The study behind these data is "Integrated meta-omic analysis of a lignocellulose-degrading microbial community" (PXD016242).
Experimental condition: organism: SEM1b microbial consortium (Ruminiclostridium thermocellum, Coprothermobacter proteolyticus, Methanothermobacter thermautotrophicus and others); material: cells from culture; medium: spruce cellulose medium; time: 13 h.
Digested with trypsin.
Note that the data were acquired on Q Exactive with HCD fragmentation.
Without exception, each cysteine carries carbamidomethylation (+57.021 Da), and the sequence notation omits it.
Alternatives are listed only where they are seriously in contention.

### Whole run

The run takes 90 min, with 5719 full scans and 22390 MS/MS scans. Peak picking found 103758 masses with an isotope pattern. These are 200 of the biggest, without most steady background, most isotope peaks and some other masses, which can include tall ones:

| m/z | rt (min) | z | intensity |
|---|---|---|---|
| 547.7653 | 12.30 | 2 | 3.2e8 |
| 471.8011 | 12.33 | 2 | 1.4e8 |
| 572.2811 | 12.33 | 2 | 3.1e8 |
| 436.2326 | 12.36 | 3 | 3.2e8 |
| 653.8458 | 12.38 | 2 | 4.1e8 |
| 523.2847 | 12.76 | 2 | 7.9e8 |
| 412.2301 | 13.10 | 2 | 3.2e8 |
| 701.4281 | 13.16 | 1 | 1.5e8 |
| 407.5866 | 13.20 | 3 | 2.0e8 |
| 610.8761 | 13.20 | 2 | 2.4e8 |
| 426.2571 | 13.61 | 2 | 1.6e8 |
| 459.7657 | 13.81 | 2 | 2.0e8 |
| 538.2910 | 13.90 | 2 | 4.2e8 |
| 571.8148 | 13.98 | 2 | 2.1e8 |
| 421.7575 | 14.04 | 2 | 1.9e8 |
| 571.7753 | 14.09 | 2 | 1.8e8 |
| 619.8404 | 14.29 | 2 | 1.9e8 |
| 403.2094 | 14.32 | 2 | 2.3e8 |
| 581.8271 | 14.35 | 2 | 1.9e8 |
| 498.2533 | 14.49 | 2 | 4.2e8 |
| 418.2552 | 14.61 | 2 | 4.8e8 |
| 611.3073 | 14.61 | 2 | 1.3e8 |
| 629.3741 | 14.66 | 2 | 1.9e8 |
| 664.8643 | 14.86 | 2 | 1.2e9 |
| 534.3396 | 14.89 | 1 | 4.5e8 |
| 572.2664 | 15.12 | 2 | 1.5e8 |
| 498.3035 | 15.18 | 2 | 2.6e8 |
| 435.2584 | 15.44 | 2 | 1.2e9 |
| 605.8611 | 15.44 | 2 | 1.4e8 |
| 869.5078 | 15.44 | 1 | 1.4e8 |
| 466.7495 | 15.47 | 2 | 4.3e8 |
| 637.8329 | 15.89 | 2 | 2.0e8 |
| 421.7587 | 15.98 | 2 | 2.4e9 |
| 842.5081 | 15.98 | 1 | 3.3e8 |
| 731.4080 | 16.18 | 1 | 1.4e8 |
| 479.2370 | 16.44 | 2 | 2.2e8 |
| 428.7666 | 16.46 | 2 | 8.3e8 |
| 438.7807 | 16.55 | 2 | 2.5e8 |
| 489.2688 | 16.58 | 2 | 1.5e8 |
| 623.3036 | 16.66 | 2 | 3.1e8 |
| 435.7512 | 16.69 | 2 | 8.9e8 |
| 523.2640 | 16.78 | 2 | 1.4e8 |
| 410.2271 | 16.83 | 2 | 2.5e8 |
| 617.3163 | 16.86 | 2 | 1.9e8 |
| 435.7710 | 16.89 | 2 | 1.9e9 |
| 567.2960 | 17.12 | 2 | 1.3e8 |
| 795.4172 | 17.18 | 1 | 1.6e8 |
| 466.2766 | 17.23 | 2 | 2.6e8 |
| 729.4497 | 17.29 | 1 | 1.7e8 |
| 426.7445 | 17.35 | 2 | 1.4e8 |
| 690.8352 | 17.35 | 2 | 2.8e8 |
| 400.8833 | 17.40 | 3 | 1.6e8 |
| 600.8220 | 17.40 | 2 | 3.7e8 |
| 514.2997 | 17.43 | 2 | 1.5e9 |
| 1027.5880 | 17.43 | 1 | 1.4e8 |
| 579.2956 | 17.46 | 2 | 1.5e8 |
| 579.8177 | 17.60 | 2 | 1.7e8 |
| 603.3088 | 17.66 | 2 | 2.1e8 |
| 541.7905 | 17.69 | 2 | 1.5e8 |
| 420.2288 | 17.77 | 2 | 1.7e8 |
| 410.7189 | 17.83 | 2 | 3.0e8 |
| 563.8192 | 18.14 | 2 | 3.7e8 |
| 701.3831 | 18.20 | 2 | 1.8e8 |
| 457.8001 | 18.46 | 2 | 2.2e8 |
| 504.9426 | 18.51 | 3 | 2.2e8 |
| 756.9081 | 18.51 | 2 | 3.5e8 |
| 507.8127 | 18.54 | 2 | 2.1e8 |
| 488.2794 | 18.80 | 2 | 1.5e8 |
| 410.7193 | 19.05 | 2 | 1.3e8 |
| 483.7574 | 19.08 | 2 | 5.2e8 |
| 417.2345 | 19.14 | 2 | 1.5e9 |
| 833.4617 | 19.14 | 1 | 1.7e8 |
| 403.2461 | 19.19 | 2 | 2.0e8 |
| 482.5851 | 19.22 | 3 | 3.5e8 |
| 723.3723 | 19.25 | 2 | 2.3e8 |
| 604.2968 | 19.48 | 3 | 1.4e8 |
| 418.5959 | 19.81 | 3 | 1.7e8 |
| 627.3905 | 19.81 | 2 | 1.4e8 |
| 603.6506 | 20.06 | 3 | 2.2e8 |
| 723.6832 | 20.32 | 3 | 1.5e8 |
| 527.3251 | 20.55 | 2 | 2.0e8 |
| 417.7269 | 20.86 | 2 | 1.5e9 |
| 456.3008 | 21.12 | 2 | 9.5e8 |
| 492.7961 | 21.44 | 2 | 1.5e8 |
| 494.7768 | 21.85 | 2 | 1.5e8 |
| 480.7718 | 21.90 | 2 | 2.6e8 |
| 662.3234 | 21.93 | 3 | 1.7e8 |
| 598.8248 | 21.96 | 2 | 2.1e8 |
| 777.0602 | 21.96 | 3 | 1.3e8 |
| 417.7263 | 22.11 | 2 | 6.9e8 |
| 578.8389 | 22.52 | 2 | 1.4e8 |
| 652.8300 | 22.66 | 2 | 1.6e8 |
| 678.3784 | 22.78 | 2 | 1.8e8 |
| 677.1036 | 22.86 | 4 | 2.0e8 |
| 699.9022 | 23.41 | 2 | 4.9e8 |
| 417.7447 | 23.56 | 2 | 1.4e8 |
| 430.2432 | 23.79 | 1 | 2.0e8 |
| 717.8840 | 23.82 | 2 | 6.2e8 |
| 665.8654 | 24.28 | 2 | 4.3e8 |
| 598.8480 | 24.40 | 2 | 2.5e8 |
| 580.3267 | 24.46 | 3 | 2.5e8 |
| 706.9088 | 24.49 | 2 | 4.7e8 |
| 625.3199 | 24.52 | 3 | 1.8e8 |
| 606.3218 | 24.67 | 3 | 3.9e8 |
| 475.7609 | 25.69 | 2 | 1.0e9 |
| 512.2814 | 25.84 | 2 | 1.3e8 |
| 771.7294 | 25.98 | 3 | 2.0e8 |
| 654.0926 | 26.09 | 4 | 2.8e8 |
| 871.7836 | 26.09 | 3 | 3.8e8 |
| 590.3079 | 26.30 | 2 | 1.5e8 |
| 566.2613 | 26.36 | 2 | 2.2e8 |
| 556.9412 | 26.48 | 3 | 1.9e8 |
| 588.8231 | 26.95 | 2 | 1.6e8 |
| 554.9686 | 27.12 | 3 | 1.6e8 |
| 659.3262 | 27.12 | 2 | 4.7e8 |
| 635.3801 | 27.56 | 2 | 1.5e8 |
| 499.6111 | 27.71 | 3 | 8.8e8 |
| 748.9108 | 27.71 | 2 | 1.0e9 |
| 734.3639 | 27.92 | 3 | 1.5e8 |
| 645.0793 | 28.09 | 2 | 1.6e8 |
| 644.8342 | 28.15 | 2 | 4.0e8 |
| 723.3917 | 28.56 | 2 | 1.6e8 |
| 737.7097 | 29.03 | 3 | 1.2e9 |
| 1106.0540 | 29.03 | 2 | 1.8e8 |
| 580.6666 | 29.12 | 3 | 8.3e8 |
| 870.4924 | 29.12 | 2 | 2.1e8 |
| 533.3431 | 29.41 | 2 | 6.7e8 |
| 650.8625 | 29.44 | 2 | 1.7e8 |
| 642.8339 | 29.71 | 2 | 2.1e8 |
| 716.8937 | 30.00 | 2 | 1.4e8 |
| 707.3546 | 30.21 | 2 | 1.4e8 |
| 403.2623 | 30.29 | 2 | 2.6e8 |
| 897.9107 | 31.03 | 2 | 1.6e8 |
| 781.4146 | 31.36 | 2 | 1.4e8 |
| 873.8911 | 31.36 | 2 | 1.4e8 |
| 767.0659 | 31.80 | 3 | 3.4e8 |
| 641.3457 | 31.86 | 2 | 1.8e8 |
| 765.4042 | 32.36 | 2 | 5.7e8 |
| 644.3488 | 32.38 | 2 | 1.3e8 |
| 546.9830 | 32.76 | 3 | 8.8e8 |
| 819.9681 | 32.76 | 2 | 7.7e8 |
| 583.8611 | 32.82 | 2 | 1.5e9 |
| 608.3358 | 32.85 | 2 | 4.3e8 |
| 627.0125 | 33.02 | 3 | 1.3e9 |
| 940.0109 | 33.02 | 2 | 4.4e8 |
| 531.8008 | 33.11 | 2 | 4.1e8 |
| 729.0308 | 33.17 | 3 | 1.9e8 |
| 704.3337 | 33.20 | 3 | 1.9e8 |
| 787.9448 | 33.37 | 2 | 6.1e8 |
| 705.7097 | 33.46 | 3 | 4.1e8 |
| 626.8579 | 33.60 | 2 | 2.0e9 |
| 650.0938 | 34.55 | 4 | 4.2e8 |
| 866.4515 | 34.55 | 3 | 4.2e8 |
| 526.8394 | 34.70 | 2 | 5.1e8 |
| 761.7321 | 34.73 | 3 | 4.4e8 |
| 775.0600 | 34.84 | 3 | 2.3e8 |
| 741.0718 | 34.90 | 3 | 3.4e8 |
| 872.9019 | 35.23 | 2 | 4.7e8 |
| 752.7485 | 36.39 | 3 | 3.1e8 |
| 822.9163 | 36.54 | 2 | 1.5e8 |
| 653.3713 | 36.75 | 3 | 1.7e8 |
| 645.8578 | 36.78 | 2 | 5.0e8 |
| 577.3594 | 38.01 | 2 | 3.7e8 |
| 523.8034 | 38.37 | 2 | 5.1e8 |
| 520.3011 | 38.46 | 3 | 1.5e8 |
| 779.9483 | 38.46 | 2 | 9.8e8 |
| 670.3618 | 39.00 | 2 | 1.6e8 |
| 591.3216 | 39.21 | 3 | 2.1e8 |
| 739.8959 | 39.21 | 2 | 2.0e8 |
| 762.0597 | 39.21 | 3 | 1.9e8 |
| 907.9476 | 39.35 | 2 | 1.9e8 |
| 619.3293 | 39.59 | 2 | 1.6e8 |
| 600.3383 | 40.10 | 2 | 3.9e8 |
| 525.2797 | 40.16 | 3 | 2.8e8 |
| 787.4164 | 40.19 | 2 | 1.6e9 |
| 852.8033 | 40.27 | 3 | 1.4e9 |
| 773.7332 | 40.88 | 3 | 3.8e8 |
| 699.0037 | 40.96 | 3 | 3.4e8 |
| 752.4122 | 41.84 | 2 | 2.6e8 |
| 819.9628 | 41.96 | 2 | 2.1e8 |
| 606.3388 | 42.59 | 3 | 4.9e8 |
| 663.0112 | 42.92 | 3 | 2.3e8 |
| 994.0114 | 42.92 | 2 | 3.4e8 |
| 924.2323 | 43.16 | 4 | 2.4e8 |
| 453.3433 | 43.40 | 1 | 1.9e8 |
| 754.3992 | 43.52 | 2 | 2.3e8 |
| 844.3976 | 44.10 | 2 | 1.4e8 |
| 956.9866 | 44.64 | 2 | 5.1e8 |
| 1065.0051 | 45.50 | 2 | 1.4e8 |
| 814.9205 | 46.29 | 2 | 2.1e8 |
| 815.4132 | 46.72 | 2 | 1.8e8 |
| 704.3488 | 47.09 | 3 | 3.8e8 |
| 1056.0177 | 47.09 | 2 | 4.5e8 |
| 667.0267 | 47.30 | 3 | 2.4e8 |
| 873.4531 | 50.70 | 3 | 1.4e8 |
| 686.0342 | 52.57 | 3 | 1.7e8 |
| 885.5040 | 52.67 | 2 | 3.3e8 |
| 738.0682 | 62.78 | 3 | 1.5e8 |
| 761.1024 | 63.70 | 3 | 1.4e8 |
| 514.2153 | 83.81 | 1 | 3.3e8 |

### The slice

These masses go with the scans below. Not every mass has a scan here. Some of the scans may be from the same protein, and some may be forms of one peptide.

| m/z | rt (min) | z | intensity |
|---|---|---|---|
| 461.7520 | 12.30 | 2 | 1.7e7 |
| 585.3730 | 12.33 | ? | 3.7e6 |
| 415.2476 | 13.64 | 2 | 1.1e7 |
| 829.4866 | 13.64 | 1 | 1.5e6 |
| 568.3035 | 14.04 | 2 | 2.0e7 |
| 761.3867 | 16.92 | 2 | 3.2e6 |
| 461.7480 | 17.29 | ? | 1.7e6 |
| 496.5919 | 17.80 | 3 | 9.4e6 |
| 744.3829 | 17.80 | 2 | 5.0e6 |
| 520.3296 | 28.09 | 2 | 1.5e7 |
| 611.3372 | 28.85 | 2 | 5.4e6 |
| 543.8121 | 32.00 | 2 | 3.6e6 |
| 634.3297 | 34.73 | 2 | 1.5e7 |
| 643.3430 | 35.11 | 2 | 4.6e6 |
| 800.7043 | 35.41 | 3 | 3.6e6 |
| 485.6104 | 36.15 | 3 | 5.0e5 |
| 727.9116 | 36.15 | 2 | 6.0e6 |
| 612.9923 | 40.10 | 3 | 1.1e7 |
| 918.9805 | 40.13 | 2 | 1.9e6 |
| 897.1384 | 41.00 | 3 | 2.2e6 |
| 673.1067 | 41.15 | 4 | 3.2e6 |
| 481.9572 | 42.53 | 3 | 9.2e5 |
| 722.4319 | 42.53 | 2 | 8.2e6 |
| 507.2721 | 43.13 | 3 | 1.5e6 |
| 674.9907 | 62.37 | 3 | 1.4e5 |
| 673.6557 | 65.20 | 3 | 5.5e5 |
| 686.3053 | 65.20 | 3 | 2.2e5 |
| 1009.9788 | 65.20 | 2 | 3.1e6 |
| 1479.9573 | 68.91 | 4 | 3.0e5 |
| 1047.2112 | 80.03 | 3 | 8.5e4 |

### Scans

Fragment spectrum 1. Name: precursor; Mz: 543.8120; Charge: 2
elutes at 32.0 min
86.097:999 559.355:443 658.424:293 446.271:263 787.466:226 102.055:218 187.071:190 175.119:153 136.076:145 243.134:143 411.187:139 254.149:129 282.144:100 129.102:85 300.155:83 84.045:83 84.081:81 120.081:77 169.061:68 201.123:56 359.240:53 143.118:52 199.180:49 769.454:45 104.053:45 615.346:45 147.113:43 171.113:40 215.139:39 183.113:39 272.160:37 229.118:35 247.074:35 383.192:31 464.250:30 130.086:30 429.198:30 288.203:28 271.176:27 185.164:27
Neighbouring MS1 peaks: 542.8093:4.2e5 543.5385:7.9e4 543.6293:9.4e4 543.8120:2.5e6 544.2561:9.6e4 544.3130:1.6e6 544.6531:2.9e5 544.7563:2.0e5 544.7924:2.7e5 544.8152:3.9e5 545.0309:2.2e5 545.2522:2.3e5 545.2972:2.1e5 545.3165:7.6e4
Fragment ions: y1 +R = 175.12, y2 +I = 288.20, y3 +A = 359.24, y4 +S = 446.27, y5 +L = 559.36, y6 +V = 658.42, y7 +E = 787.47, b2 +EG = 187.07, b3 +L = 300.16, b4 +E = 429.20, y2-NH3 = 271.18, y7-H2O = 769.45, b2-H2O = 169.06, b3-H2O = 282.14, b4-H2O = 411.19, a1 = 102.06, a3 = 272.16, internal-GL-CO = 143.12, internal-GL = 171.11, internal-LS-H2O = 183.11, internal-LS = 201.12, internal-LE-CO = 215.14, internal-EV = 229.12, internal-LE = 243.13, immonium E-H2O = 84.05, immonium L/I = 86.10
Ranked matches: {"EGLEVLSAIR": 0.99}
From: Stage 0 sporulation protein A homolog (Cthe_3085, A3DK02, Acetivibrio thermocellus)

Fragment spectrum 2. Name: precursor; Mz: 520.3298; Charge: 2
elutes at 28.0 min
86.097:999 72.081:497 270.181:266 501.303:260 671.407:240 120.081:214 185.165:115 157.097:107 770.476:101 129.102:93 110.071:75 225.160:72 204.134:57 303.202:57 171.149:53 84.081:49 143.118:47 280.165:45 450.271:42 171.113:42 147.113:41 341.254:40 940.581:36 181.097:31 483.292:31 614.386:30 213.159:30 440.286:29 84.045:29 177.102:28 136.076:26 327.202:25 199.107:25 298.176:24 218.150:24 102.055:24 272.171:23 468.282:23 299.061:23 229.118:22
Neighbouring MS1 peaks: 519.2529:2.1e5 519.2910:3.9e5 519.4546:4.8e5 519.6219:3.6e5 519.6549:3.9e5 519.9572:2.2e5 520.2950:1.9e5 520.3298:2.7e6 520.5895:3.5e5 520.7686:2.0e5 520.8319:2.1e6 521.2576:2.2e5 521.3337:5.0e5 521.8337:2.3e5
Fragment ions: y1 +K = 147.11, y2 +G = 204.13, y3 +V = 303.20, y5 +PT = 501.30, y6 +L = 614.39, y7 +G = 671.41, y8 +V = 770.48, y10 +GL = 940.58, b2 +VG = 157.10, b3 +L = 270.18, y5-H2O = 483.29, y7-H2O++ = 327.20, a2 = 129.10, internal-GL-CO = 143.12, internal-GL = 171.11, internal-PT-H2O = 181.10, internal-LV-CO = 185.17, internal-PT = 199.11, internal-LV = 213.16, internal-PTV-H2O = 280.17, internal-PTV = 298.18, immonium V = 72.08, immonium K-NH3 = 84.08, immonium L/I = 86.10
Ranked matches: {"VGLVGLPTVGK": 0.99}
From: Ribosome-binding ATPase YchF (engD, F4LVT4, Tepidanaerobacter acetatoxydans)

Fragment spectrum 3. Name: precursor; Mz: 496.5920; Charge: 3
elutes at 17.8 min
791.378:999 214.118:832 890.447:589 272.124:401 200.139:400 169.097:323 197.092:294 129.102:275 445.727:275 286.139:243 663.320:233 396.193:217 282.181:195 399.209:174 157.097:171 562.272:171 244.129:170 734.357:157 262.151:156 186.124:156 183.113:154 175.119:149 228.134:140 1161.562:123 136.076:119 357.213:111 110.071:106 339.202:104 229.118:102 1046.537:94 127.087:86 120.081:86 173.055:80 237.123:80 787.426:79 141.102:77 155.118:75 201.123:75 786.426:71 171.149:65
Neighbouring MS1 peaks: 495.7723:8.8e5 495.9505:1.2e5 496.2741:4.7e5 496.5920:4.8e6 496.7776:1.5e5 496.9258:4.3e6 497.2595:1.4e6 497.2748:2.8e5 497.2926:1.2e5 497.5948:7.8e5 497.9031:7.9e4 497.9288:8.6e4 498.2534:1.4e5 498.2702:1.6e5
Fragment ions: y1 +R = 175.12, y2 +S = 262.15, y3 +H = 399.21, y4 +Y = 562.27, y5 +T = 663.32, y6 +A = 734.36, y7 +G = 791.38, y7++ = 396.19, y8 +V = 890.45, y8++ = 445.73, y10 +GV = 1046.54, y11 +D = 1161.56, b2 +VN = 214.12, b2-NH3 = 197.09, a2 = 186.12, internal-GV-CO = 129.10, internal-GV = 157.10, internal-DG = 173.06, internal-NI-CO = 200.14, internal-ID-CO = 201.12, internal-NI = 228.13, internal-ID = 229.12, internal-DGV = 272.12, internal-IDG = 286.14, immonium H = 110.07, immonium Y = 136.08
Ranked matches: {"VNIDGVVGATYHSR": 0.99}
From: Proline dehydrogenase, beta subunit (COPRO5265_1206, B5Y9R7, Coprothermobacter proteolyticus)

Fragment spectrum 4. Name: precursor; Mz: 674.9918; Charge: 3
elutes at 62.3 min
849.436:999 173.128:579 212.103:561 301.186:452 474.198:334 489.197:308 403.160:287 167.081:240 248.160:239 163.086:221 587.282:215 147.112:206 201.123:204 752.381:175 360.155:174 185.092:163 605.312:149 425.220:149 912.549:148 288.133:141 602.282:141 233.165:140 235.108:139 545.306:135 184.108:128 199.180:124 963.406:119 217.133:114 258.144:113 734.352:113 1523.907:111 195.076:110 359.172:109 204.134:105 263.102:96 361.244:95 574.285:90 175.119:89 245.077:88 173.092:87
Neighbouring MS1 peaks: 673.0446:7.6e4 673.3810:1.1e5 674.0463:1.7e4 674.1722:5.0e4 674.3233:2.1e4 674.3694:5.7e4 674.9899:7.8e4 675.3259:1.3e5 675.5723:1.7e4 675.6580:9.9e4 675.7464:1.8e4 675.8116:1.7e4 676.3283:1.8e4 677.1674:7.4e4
Fragment ions: y1 +K = 147.11, y2 +T = 248.16, y3 +I = 361.24, y5 +DE = 605.31, y6 +F = 752.38, y7 +P = 849.44, y7++ = 425.22, b3 +DPW(kyn) = 403.16, b4 +A = 474.20, b5 +L = 587.28, b6 +F = 734.35, b2-H2O = 195.08, a2 = 185.09, internal-NP-CO = 184.11, internal-NP = 212.10, internal-FD-CO = 235.11, internal-DE = 245.08, internal-FD = 263.10, internal-PW(kyn) = 288.13, internal-PW(kyn)A = 359.17, internal-PFD = 360.16, internal-PFDE = 489.20, internal-PFDEI = 602.28
Ranked matches: {"DPW(kyn)ALFDNPNPFDEITK": 0.90}
From: Uridylate kinase (smbA, B5Y8E0, Coprothermobacter proteolyticus)

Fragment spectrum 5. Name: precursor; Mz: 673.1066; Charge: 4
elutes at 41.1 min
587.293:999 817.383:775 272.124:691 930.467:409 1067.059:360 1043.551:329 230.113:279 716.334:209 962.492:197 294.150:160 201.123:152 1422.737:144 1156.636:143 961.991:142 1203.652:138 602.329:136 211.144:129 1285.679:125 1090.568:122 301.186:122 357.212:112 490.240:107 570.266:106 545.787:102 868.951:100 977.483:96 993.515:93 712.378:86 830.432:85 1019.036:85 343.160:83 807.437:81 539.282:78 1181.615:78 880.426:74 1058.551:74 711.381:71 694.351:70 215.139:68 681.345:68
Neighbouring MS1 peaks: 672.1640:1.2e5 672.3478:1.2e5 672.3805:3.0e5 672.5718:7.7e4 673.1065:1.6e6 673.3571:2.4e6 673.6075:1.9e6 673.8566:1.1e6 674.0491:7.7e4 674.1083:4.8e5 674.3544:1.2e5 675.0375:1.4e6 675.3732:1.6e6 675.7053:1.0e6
Fragment ions: y3 +WER = 490.24, y4 +P = 587.29, y4++ = 294.15, y5 +E = 716.33, y6 +T = 817.38, y7 +I = 930.47, y8 +L = 1043.55, y9 +I = 1156.64, y10 +E = 1285.68, y11 +H = 1422.74, y14++ +GEK = 868.95, y15++ +W = 961.99, y17++ +PL = 1067.06, b3 +TAG = 230.11, y4-NH3 = 570.27, y17-NH3++ = 1058.55, b6-H2O = 539.28, b13-NH3++ = 694.35, internal-LP = 211.14, internal-IT = 215.14, internal-GVD = 272.12, internal-AGVD = 343.16, internal-PLWGEK = 711.38, y15++ isotope = 962.49
Ranked matches: {"TAGVDLPLWGEKHEILITEPWER": 0.99}
From: Proline dehydrogenase, beta subunit (COPRO5265_1206, B5Y9R7, Coprothermobacter proteolyticus)

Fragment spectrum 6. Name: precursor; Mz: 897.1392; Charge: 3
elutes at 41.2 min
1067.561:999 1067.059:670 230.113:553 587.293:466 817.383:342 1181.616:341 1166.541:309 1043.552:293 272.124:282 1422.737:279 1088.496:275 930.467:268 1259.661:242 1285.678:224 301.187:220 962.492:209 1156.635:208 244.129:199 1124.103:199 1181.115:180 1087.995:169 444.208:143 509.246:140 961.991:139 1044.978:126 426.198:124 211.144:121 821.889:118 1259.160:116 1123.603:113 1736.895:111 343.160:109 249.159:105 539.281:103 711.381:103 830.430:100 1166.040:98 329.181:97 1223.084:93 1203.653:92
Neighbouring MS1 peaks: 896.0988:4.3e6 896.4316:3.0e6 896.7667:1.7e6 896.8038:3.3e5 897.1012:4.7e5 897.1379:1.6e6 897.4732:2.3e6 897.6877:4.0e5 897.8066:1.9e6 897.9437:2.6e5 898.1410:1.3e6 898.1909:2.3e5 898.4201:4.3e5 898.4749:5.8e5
Same neutral mass as scan 5, in a different charge state and at about the same time. Recurring here: scan 5's y6, y7, y8, y9, y10, y11, y15++ and y17++.
Fragment ions: y4 = 587.29, y6 +TE = 817.38, y7 +I = 930.47, y8 +L = 1043.55, y9 +I = 1156.64, y10 +E = 1285.68, y11 +H = 1422.74, y14 +GEK = 1736.90, y15++ +W = 961.99, y17++ +PL = 1067.06, y18++ +L = 1123.60, y19++ +D = 1181.12, y21++ +GV = 1259.16, b3 +TAG = 230.11, b4 +V = 329.18, b5 +D = 444.21, b5-H2O = 426.20, b6-H2O = 539.28, a4 = 301.19, internal-LP = 211.14, internal-GVD = 272.12, internal-AGVD = 343.16, internal-PLWGEK = 711.38, y15++ isotope = 962.49, y17++ isotope = 1067.56, y18++ isotope = 1124.10, y19++ isotope = 1181.62, y21++ isotope = 1259.66
Ranked matches: {"TAGVDLPLWGEKHEILITEPWER": 0.99}
From: Proline dehydrogenase, beta subunit (COPRO5265_1206, B5Y9R7, Coprothermobacter proteolyticus)

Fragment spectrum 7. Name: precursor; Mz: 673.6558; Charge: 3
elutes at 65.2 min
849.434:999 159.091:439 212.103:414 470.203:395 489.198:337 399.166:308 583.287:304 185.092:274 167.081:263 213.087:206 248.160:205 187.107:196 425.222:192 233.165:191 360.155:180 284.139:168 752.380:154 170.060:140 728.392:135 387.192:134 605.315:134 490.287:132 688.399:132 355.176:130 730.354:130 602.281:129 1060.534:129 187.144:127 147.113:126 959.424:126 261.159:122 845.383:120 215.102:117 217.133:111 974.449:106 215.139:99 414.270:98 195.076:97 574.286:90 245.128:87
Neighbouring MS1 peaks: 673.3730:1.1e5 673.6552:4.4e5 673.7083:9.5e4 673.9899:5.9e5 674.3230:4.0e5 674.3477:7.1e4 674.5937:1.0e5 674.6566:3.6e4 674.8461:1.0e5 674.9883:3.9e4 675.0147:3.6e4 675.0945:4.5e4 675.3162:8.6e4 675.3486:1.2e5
Relative to scan 4, this peptide measures about 4.01 Da lighter. The peaks in common include that scan's y1, y2, y5, y6, y7 and y7++. Moved by the same mass: that scan's b5 to 583.29, b6 to 730.35.
Fragment ions: y1 +K = 147.11, y2 +T = 248.16, y4 +EI = 490.29, y5 +D = 605.32, y6 +F = 752.38, y7 +P = 849.43, y7++ = 425.22, y9 +PN = 1060.53, b2 +DP = 213.09, b3 +W = 399.17, b4 +A = 470.20, b5 +L = 583.29, b6 +F = 730.35, b7 +D = 845.38, b8 +N = 959.42, b2-H2O = 195.08, a2 = 185.09, internal-IT-CO = 187.14, internal-NP = 212.10, internal-IT = 215.14, internal-PF-CO = 217.13, internal-LF-CO = 233.17, internal-PF = 245.13, internal-LF = 261.16, internal-PW = 284.14, internal-PWA = 355.18, internal-PFD = 360.16, internal-PFDE = 489.20, internal-PFDEI = 602.28, immonium W = 159.09
Ranked matches: {"DPWALFDNPNPFDEITK": 0.99}
From: Uridylate kinase (smbA, B5Y8E0, Coprothermobacter proteolyticus)

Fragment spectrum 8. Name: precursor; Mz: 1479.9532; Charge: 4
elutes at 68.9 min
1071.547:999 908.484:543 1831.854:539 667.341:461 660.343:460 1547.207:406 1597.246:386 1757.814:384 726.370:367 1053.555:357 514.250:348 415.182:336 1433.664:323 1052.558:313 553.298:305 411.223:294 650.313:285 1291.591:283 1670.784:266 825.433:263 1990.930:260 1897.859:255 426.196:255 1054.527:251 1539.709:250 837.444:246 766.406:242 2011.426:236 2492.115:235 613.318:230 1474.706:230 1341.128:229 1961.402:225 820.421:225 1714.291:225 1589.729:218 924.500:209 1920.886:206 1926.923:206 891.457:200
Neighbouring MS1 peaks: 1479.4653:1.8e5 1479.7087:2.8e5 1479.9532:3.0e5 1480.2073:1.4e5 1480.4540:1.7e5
Fragment ions: -
Ranked matches: no reliable match

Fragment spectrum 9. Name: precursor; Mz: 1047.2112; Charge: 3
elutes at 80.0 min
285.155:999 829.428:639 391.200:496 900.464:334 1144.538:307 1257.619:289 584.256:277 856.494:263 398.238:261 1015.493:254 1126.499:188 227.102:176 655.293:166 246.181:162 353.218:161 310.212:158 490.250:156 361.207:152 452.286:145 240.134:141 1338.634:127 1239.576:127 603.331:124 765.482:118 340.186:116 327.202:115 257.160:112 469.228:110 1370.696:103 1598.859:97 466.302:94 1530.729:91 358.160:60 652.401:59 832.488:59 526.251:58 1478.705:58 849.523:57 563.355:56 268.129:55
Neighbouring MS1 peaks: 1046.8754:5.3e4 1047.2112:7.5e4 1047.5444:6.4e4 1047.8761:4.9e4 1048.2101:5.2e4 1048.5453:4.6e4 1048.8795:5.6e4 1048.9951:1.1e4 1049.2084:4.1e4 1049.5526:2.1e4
Fragment ions: -
Ranked matches: none found

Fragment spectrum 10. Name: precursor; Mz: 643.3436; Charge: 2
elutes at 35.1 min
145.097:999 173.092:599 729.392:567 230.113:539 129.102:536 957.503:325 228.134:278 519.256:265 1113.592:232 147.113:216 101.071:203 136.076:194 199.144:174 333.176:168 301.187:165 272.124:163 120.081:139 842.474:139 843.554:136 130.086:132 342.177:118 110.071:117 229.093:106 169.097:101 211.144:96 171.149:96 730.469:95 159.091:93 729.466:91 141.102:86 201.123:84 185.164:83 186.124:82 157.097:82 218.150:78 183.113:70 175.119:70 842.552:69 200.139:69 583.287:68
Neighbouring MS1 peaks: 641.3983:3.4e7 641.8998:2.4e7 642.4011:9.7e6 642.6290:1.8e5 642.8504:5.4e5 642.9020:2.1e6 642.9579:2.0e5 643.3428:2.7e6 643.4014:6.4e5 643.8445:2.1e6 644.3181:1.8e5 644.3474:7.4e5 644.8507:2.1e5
Fragment ions: y1 +K = 147.11, y3 +GE = 333.18, y4 +W = 519.26, y6 +PL = 729.39, y7 +L = 842.47, y8 +D = 957.50, y10 +GV = 1113.59, b2 +TA = 173.09, b3 +G = 230.11, y1-H2O = 129.10, y1-NH3 = 130.09, a2 = 145.10, internal-GV = 157.10, internal-LP = 211.14, internal-AGV = 228.13, internal-GVD = 272.12, internal-PLWGE = 583.29, immonium W = 159.09
Ranked matches: {"TAGVDLPLWGEK": 0.99}
From: Proline dehydrogenase, beta subunit (COPRO5265_1206, B5Y9R7, Coprothermobacter proteolyticus)

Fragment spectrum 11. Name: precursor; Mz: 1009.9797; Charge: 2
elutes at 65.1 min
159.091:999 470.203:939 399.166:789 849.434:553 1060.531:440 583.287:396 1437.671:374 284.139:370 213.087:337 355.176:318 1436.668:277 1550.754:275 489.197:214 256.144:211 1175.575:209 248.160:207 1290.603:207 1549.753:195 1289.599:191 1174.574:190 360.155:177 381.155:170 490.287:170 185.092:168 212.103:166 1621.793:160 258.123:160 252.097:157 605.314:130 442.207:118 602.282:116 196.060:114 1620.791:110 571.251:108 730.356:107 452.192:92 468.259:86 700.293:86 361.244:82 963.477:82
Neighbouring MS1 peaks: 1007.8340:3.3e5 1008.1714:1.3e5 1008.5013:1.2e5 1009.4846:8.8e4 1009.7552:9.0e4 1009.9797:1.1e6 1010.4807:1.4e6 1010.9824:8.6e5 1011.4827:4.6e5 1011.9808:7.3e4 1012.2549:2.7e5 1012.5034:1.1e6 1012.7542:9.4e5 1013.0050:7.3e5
The same neutral mass as scan 7, in a different charge state and at about the same time. Shared peaks include scan 7's b4, b5, b6, y2, y4, y5, y7 and y9.
Fragment ions: y2 +TK = 248.16, y3 +I = 361.24, y4 +E = 490.29, y5 +D = 605.31, y7 +PF = 849.43, y8 +N = 963.48, y9 +P = 1060.53, y10 +N = 1174.57, y11 +D = 1289.60, y12 +F = 1436.67, y13 +L = 1549.75, y14 +A = 1620.79, b2 +DP = 213.09, b3 +W = 399.17, b4 +A = 470.20, b5 +L = 583.29, b6 +F = 730.36, b3-H2O = 381.16, b4-H2O = 452.19, a2 = 185.09, a4 = 442.21, internal-NP = 212.10, internal-PW-CO = 256.14, internal-WA = 258.12, internal-PW = 284.14, internal-PWA = 355.18, internal-PFD = 360.16, internal-PWAL = 468.26, internal-PFDE = 489.20, internal-PNPFD = 571.25, internal-PFDEI = 602.28, internal-PNPFDE = 700.29, immonium W = 159.09, y10 isotope = 1175.58, y11 isotope = 1290.60, y12 isotope = 1437.67, y13 isotope = 1550.75, y14 isotope = 1621.79
Ranked matches: {"DPWALFDNPNPFDEITK": 0.99}
From: Uridylate kinase (smbA, B5Y8E0, Coprothermobacter proteolyticus)

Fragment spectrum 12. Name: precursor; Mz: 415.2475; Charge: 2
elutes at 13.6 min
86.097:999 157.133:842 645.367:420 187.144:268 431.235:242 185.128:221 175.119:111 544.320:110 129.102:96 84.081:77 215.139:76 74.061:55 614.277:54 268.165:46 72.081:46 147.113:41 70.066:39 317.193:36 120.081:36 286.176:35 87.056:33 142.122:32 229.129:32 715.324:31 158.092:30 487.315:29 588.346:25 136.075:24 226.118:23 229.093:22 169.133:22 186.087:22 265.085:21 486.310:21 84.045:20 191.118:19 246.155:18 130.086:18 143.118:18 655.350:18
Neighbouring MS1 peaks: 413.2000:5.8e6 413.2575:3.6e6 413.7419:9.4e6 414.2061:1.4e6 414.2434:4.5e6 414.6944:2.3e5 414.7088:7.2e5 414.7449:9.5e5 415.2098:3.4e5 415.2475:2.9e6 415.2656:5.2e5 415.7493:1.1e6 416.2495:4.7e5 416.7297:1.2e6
Fragment ions: y1 +R = 175.12, y2 +A = 246.16, y3 +A = 317.19, y4 +N = 431.24, y5 +I = 544.32, y6 +T = 645.37, b2 +AI = 185.13, b3 +T = 286.18, y1-NH3 = 158.09, y2-NH3 = 229.13, b3-H2O = 268.17, a2 = 157.13, internal-NA = 186.09, internal-IT-CO = 187.14, internal-IT = 215.14, immonium T = 74.06, immonium L/I = 86.10, immonium N = 87.06
Ranked matches: {"AITINAAR": 0.99}
From: Amidohydrolase (Cst_c26610, L7VTC2, Thermoclostridium stercorarium)

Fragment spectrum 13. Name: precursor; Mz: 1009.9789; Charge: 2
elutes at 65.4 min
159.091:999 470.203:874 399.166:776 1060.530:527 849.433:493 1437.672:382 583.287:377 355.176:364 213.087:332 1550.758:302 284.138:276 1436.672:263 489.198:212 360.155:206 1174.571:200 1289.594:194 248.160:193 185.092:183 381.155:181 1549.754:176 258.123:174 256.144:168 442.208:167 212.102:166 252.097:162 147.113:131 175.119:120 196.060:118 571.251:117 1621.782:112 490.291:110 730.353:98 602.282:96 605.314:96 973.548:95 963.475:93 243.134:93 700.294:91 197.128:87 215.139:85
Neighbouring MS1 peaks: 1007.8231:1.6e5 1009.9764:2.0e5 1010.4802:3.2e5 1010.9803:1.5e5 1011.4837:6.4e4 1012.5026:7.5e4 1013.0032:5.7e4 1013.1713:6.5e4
Same precursor as scan 11 and at about the same time. The peaks in common include scan 11's y5, y7, y8, y9, y10, y11, y12 and y13.
Fragment ions: y1 +K = 147.11, y2 +T = 248.16, y4 +EI = 490.29, y5 +D = 605.31, y7 +PF = 849.43, y8 +N = 963.48, y9 +P = 1060.53, y10 +N = 1174.57, y11 +D = 1289.59, y12 +F = 1436.67, y13 +L = 1549.75, b2 +DP = 213.09, b3 +W = 399.17, b4 +A = 470.20, b5 +L = 583.29, b6 +F = 730.35, b3-H2O = 381.16, a2 = 185.09, a4 = 442.21, internal-IT-H2O = 197.13, internal-NP = 212.10, internal-IT = 215.14, internal-EI = 243.13, internal-PW-CO = 256.14, internal-WA = 258.12, internal-PW = 284.14, internal-PWA = 355.18, internal-PFD = 360.16, internal-PFDE = 489.20, internal-PNPFD = 571.25, internal-PFDEI = 602.28, internal-PNPFDE = 700.29, immonium W = 159.09, y12 isotope = 1437.67, y13 isotope = 1550.76
Ranked matches: {"DPWALFDNPNPFDEITK": 0.99}
From: Uridylate kinase (smbA, B5Y8E0, Coprothermobacter proteolyticus)

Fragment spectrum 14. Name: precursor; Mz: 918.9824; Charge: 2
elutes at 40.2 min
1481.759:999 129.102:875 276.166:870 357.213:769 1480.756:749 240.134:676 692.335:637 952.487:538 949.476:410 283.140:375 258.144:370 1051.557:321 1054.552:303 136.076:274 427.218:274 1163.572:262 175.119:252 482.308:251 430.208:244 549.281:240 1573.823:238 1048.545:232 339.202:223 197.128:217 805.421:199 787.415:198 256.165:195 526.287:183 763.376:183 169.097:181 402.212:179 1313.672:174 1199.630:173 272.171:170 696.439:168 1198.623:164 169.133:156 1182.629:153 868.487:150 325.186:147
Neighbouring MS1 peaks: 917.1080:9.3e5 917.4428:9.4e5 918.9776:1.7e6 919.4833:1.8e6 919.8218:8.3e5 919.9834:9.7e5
Fragment ions: y1 +R = 175.12, y2 +T = 276.17, y6 = 692.34, y7 +L = 805.42, y8 +F = 952.49, y9 +V = 1051.56, y9++ = 526.29, y10 +F = 1198.62, y13 +PAN = 1480.76, b2 +EK = 258.14, b3 +V = 357.21, y7-H2O = 787.42, b2-H2O = 240.13, b3-H2O = 339.20, internal-PA = 169.10, internal-VP-CO = 169.13, internal-VP = 197.13, internal-PAN = 283.14, internal-PANF = 430.21, y10 isotope = 1199.63, y13 isotope = 1481.76
Ranked matches: {"EKVPANFVFLPGFDTR": 0.99}
From: Uridylate kinase (smbA, B5Y8E0, Coprothermobacter proteolyticus)

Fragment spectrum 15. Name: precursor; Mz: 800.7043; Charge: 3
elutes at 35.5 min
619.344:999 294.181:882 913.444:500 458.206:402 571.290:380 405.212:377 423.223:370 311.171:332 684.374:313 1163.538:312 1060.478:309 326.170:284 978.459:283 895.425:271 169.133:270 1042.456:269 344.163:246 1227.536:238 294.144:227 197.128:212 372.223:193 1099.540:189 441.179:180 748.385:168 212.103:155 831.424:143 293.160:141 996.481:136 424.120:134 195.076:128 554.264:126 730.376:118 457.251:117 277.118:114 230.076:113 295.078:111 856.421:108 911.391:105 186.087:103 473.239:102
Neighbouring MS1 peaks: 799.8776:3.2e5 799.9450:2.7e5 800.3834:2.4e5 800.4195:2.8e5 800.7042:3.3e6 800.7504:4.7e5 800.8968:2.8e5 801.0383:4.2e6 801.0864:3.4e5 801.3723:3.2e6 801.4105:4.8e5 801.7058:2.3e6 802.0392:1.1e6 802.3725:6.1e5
Fragment ions: -
Ranked matches: no reliable match

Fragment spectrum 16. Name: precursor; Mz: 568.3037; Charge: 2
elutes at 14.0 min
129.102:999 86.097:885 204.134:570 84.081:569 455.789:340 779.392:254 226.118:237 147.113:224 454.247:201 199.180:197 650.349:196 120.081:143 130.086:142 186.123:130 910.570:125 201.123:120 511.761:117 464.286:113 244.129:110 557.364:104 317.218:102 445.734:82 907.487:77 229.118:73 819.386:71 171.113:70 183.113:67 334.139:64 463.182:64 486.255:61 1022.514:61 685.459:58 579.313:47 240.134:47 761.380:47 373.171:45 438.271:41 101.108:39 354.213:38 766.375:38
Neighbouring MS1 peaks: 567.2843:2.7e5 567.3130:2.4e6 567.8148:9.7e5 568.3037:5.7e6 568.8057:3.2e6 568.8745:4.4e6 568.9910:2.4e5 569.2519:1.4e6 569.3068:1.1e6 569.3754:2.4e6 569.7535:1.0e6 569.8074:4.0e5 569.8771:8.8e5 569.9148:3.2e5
Fragment ions: -
Ranked matches: not identified

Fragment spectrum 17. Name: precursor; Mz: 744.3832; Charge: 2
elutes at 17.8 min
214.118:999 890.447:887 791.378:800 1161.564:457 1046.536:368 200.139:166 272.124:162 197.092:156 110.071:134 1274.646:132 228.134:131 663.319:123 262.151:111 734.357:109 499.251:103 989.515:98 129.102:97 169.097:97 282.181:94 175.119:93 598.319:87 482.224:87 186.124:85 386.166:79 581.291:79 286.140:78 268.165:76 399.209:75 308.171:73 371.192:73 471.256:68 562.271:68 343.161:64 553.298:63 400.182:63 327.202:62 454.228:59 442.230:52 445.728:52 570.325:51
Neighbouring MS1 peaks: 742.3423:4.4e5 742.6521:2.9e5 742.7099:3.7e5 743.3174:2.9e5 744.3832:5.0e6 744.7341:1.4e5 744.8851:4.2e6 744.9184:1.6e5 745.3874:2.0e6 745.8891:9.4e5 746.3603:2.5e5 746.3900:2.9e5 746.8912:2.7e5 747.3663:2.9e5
Same neutral mass as scan 3, at another charge and at about the same time. The peaks in common include that scan's y4, y5, y6, y7, y8, y8++, y10 and y11.
Fragment ions: y1 +R = 175.12, y2 +S = 262.15, y3 +H = 399.21, y4 +Y = 562.27, y5 +T = 663.32, y6 +A = 734.36, y7 +G = 791.38, y8 +V = 890.45, y8++ = 445.73, y9 +V = 989.52, y10 +G = 1046.54, y11 +D = 1161.56, y11++ = 581.29, y12 +I = 1274.65, b2 +VN = 214.12, b3 +I = 327.20, b4 +D = 442.23, b5 +G = 499.25, b6 +V = 598.32, b2-NH3 = 197.09, b5-NH3 = 482.22, a2 = 186.12, a5 = 471.26, a6 = 570.33, internal-NI-CO = 200.14, internal-NI = 228.13, internal-DGV = 272.12, internal-IDG = 286.14, internal-NID = 343.16, internal-DGVV = 371.19, internal-NIDG = 400.18, immonium H = 110.07
Ranked matches: {"VNIDGVVGATYHSR": 0.99}
From: Proline dehydrogenase, beta subunit (COPRO5265_1206, B5Y9R7, Coprothermobacter proteolyticus)

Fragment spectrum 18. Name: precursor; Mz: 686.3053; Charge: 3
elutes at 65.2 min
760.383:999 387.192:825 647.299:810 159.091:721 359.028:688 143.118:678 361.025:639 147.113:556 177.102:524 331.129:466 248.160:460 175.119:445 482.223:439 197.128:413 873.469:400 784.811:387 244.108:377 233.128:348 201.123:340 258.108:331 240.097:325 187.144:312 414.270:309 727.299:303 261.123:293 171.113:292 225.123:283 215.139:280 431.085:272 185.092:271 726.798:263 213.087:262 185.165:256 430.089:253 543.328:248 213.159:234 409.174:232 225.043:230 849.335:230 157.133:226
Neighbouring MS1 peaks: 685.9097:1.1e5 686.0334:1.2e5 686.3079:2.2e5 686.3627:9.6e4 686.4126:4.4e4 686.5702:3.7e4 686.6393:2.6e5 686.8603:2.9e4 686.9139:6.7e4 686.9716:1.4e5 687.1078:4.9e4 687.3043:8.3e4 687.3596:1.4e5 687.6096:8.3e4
Fragment ions: y1 +K = 147.11, y2 +T = 248.16, b2 +DP = 213.09, a2 = 185.09, immonium W = 159.09
Ranked matches: {"DPWALFDNPNPFDEITK plus a calcium ion in place of two protons (+37.947 Da), site not determined": 0.30}
From: Uridylate kinase (smbA, B5Y8E0, Coprothermobacter proteolyticus), if the peptide is right

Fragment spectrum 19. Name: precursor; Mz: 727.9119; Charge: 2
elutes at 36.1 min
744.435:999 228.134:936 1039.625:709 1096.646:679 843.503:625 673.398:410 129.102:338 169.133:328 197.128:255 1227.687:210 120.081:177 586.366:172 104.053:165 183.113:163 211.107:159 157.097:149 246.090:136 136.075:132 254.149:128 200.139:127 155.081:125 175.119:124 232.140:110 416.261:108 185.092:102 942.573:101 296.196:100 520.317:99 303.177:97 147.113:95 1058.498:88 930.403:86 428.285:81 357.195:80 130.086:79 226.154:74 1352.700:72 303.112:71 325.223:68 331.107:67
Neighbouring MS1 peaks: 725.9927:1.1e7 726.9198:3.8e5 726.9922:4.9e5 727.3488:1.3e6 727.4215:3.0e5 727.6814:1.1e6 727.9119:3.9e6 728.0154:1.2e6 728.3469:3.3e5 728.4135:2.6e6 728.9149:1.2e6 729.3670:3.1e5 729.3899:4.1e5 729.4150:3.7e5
Fragment ions: y1 +R = 175.12, y2 +G = 232.14, y3 +A = 303.18, y4 +L = 416.26, y6 +GI = 586.37, y7 +S = 673.40, y8 +A = 744.44, y9 +V = 843.50, y10 +V = 942.57, y11 +P = 1039.63, y11++ = 520.32, y12 +G = 1096.65, y13 +M = 1227.69, b2 +LN = 228.13, b2-NH3 = 211.11, a2 = 200.14, internal-GP = 155.08, internal-PV-CO = 169.13, internal-PV = 197.13, internal-NM = 246.09, internal-GPV = 254.15, internal-PVV = 296.20, internal-NMG = 303.11, immonium M = 104.05
Ranked matches: {"LNMGPVVASGILAGR": 0.99}
From: Uridylate kinase (smbA, B5Y8E0, Coprothermobacter proteolyticus)

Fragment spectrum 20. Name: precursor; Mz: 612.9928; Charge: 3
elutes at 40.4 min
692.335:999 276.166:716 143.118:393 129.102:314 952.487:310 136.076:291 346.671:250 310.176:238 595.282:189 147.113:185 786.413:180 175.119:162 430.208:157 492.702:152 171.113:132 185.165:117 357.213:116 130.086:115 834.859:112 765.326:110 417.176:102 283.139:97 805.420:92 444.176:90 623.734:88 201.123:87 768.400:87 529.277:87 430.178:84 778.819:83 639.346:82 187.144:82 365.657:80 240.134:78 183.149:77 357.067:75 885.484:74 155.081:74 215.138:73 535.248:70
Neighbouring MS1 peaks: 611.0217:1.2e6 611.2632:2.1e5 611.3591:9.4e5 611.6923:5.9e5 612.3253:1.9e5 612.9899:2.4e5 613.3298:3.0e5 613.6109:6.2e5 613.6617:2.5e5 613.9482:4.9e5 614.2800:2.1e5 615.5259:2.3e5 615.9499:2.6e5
Same neutral mass as scan 14, at another charge and at about the same time. The peaks in common include that scan's b3, y1, y2, y6, y7 and y8.
Fragment ions: y1 +R = 175.12, y2 +T = 276.17, y5 +GFD = 595.28, y6 +P = 692.34, y6++ = 346.67, y7 +L = 805.42, y8 +F = 952.49, b3 +EKV = 357.21, b6 +PAN = 639.35, b7 +F = 786.41, b8 +V = 885.48, b2-H2O = 240.13, b7-H2O = 768.40, internal-PG = 155.08, internal-PAN = 283.14, internal-PGFD = 417.18, internal-PANF = 430.21, internal-PANFV = 529.28
Ranked matches: {"EKVPANFVFLPGFDTR": 0.99}
From: Uridylate kinase (smbA, B5Y8E0, Coprothermobacter proteolyticus)

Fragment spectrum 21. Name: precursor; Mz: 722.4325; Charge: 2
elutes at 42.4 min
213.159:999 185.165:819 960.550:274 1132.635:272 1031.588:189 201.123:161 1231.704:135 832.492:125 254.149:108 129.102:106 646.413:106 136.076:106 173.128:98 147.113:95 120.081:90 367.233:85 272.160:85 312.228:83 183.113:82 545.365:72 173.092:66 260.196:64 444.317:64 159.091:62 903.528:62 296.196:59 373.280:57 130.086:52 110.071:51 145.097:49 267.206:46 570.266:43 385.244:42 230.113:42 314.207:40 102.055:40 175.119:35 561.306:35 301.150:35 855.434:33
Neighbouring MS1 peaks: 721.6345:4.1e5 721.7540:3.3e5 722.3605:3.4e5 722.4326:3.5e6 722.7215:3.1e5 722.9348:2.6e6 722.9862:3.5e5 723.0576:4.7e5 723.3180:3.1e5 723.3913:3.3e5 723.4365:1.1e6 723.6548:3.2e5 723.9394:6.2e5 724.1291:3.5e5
Fragment ions: y1 +K = 147.11, y2 +L = 260.20, y3 +L = 373.28, y4 +A = 444.32, y5 +T = 545.37, y6 +T = 646.41, y7 +W = 832.49, y8 +A = 903.53, y9 +G = 960.55, y10 +A = 1031.59, y11 +T = 1132.64, y12 +V = 1231.70, b2 +VL = 213.16, b3 +V = 312.23, y1-H2O = 129.10, y1-NH3 = 130.09, a2 = 185.17, internal-TA-CO = 145.10, internal-TA = 173.09, internal-VT-CO = 173.13, internal-VT-H2O = 183.11, internal-VT = 201.12, internal-TAG = 230.11, internal-VTA-H2O = 254.15, internal-VTA = 272.16, internal-LVT-H2O = 296.20, internal-TAGA = 301.15, internal-LVT = 314.21, internal-LVTA = 385.24, immonium W = 159.09
Ranked matches: {"VLVTAGAWTTALLK": 0.99}
From: Proline dehydrogenase, beta subunit (COPRO5265_1206, B5Y9R7, Coprothermobacter proteolyticus)

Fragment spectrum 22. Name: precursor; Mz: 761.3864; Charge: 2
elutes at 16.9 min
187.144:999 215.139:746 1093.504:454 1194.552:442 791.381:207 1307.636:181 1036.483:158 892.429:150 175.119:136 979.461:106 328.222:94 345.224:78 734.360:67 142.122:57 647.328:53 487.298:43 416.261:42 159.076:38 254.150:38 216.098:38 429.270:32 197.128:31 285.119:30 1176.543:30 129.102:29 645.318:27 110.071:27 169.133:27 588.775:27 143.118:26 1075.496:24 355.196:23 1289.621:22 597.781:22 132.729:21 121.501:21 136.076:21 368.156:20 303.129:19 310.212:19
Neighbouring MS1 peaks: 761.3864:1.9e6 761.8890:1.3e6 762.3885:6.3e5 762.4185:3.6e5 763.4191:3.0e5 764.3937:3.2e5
Fragment ions: y1 +R = 175.12, y3 +GI = 345.22, y4 +A = 416.26, y5 +A = 487.30, y6 +C = 647.33, y7 +S = 734.36, y8 +G = 791.38, y9 +T = 892.43, y10 +S = 979.46, y11 +G = 1036.48, y12 +G = 1093.50, y13 +T = 1194.55, y13++ = 597.78, y14 +L = 1307.64, b2 +TI = 215.14, b3 +L = 328.22, b4 +T = 429.27, y12-H2O = 1075.50, y13-H2O = 1176.54, y13-H2O++ = 588.78, y14-H2O = 1289.62, y14-H2O++ = 645.32, b2-H2O = 197.13, b3-H2O = 310.21, a2 = 187.14, internal-TG = 159.08, internal-TGG = 216.10, internal-TGGS = 303.13
Ranked matches: {"TILTGGSTGSCAAGIR": 0.99}
From: Proline dehydrogenase, beta subunit (COPRO5265_1206, B5Y9R7, Coprothermobacter proteolyticus)

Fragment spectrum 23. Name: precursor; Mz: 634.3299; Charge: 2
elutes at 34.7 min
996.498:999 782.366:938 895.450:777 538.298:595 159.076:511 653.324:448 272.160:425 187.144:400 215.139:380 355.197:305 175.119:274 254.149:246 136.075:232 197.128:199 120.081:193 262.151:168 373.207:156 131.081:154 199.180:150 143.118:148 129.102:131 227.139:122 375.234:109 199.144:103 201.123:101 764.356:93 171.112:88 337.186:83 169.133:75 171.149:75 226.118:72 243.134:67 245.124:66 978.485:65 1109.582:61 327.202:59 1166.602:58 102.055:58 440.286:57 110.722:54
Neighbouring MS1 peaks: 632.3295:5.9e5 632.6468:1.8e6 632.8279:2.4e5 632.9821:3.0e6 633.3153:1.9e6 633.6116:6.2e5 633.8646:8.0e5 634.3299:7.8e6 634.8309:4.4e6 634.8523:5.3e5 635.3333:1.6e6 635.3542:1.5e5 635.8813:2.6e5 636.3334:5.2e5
Fragment ions: y1 +R = 175.12, y2 +S = 262.15, y3 +L = 375.23, y4 +Y = 538.30, y5 +D = 653.32, y6 +E = 782.37, y7 +L = 895.45, y8 +T = 996.50, y9 +L = 1109.58, y10 +G = 1166.60, b2 +TG = 159.08, b3 +L = 272.16, b4 +T = 373.21, y2-NH3 = 245.12, y6-H2O = 764.36, y8-H2O = 978.49, b3-H2O = 254.15, b4-H2O = 355.20, a2 = 131.08, internal-GL-CO = 143.12, internal-GL = 171.11, internal-LT-CO = 187.14, internal-LT-H2O = 197.13, internal-LS = 201.12, internal-LT = 215.14, internal-LE = 243.13, immonium E = 102.06, immonium Y = 136.08
Ranked matches: {"TGLTLEDYLSR": 0.99}
From: Uridylate kinase (smbA, B5Y8E0, Coprothermobacter proteolyticus)

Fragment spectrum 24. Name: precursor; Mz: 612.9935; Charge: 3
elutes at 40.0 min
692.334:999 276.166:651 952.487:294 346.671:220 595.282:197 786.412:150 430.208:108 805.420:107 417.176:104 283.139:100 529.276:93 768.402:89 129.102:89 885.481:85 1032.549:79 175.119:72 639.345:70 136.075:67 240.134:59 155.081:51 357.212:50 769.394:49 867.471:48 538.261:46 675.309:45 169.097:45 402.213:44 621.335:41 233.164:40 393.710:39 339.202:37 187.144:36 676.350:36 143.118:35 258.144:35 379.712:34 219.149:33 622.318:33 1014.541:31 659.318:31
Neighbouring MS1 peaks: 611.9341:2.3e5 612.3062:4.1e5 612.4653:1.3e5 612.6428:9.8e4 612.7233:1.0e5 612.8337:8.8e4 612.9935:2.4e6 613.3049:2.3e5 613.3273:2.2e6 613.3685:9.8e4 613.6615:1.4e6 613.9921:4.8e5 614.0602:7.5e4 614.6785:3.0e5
Same precursor as scan 20 and at about the same time. Recurring here: that scan's b8, y1, y2, y5, y6, y6++, y7 and y8.
Fragment ions: y1 +R = 175.12, y2 +T = 276.17, y4 +FD = 538.26, y5 +G = 595.28, y6 +P = 692.33, y6++ = 346.67, y7 +L = 805.42, y8 +F = 952.49, b2 +EK = 258.14, b3 +V = 357.21, b6 +PAN = 639.35, b7 +F = 786.41, b7++ = 393.71, b8 +V = 885.48, b9 +F = 1032.55, y6-NH3 = 675.31, b2-H2O = 240.13, b3-H2O = 339.20, b6-H2O = 621.34, b6-NH3 = 622.32, b7-H2O = 768.40, b8-H2O = 867.47, b9-H2O = 1014.54, internal-PG = 155.08, internal-PA = 169.10, internal-PAN = 283.14, internal-PGFD = 417.18, internal-PANF = 430.21, internal-PANFV = 529.28
Ranked matches: {"EKVPANFVFLPGFDTR": 0.99}
From: Uridylate kinase (smbA, B5Y8E0, Coprothermobacter proteolyticus)

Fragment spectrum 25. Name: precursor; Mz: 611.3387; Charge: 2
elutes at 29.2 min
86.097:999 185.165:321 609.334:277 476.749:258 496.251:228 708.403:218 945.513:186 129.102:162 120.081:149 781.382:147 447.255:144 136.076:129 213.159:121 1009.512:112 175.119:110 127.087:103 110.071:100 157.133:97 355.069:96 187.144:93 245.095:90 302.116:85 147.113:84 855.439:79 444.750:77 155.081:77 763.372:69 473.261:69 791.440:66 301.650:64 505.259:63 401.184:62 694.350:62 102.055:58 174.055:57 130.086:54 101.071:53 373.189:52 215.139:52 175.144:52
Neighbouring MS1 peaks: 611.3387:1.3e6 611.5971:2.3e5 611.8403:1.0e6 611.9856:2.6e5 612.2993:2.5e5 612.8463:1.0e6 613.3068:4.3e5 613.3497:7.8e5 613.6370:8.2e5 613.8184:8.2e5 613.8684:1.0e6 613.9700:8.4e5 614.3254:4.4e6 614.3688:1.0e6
Fragment ions: y1 +R = 175.12, y4 +SFS = 496.25, y5 +I = 609.33, y6 +V = 708.40, y7 +M(ox) = 855.44, y8++ +P = 476.75, y9 +G = 1009.51, y9++ = 505.26, b2 +VL = 213.16, y7-CH4SO = 791.44, y8-CH4SO++ = 444.75, y9-CH4SO = 945.51, y9-CH4SO++ = 473.26, a2 = 185.17, internal-GP-CO = 127.09, internal-GP = 155.08, internal-PM(ox) = 245.10, internal-GPM(ox) = 302.12, internal-GPM(ox)V = 401.18, immonium L/I = 86.10, immonium F = 120.08
Ranked matches: {"VLGPM(ox)VISFSR": 0.99}
From: Proline dehydrogenase, beta subunit (COPRO5265_1206, B5Y9R7, Coprothermobacter proteolyticus)

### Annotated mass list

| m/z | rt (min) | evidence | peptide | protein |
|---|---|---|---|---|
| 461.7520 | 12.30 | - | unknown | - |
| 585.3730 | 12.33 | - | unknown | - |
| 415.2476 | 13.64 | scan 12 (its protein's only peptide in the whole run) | AITINAAR | Amidohydrolase (L7VTC2) (rests on one peptide) |
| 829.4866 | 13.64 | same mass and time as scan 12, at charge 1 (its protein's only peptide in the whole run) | AITINAAR | Amidohydrolase (L7VTC2) (rests on one peptide) |
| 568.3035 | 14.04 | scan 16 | unknown | - |
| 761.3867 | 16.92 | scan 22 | TILTGGSTGSCAAGIR | Proline dehydrogenase, beta subunit (B5Y9R7) |
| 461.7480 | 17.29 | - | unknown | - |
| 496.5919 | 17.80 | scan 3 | VNIDGVVGATYHSR | Proline dehydrogenase, beta subunit (B5Y9R7) |
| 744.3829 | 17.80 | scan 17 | VNIDGVVGATYHSR | Proline dehydrogenase, beta subunit (B5Y9R7) |
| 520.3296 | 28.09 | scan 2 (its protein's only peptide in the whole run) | VGLVGLPTVGK | engD (rests on one peptide) |
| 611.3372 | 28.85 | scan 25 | VLGPM(ox)VISFSR | Proline dehydrogenase, beta subunit (B5Y9R7) |
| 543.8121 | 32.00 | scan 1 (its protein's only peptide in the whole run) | EGLEVLSAIR | Stage 0 sporulation protein A homolog (A3DK02) (rests on one peptide) |
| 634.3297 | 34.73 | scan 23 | TGLTLEDYLSR | smbA |
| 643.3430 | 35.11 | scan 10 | TAGVDLPLWGEK | Proline dehydrogenase, beta subunit (B5Y9R7) |
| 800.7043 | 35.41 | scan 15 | unknown | - |
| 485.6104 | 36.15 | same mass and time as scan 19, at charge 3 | LNMGPVVASGILAGR | smbA |
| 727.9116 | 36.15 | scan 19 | LNMGPVVASGILAGR | smbA |
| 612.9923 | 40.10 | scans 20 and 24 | EKVPANFVFLPGFDTR | smbA |
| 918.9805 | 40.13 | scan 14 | EKVPANFVFLPGFDTR | smbA |
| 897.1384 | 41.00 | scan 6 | TAGVDLPLWGEKHEILITEPWER | Proline dehydrogenase, beta subunit (B5Y9R7) |
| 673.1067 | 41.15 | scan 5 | TAGVDLPLWGEKHEILITEPWER | Proline dehydrogenase, beta subunit (B5Y9R7) |
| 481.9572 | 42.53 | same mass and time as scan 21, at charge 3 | VLVTAGAWTTALLK | Proline dehydrogenase, beta subunit (B5Y9R7) |
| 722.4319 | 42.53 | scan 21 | VLVTAGAWTTALLK | Proline dehydrogenase, beta subunit (B5Y9R7) |
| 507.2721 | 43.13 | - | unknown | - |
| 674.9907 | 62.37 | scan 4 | DPW(kyn)ALFDNPNPFDEITK | smbA |
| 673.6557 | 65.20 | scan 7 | DPWALFDNPNPFDEITK | smbA |
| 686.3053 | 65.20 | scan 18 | DPWALFDNPNPFDEITK with a calcium ion in place of two protons (+37.947 Da) (unlocalised) (only a guess) | smbA, if the peptide is right |
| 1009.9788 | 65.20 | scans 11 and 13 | DPWALFDNPNPFDEITK | smbA |
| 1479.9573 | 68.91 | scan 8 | unknown | - |
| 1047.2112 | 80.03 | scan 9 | unknown | - |

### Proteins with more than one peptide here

- Scans 3, 5, 6, 10, 17, 21, 22 and 25: 6 peptides of Proline dehydrogenase, beta subunit (COPRO5265_1206, B5Y9R7, Coprothermobacter proteolyticus). These scans cover residues 35-50, 132-145 and 201-248 of its 388 residues.
- Scans 4, 7, 11, 13, 14, 19, 20, 23 and 24: 4 peptides of Uridylate kinase (smbA, B5Y8E0, Coprothermobacter proteolyticus). These scans cover residues 49-90 and 285-301 of its 311 residues. Scan 18 may belong here too.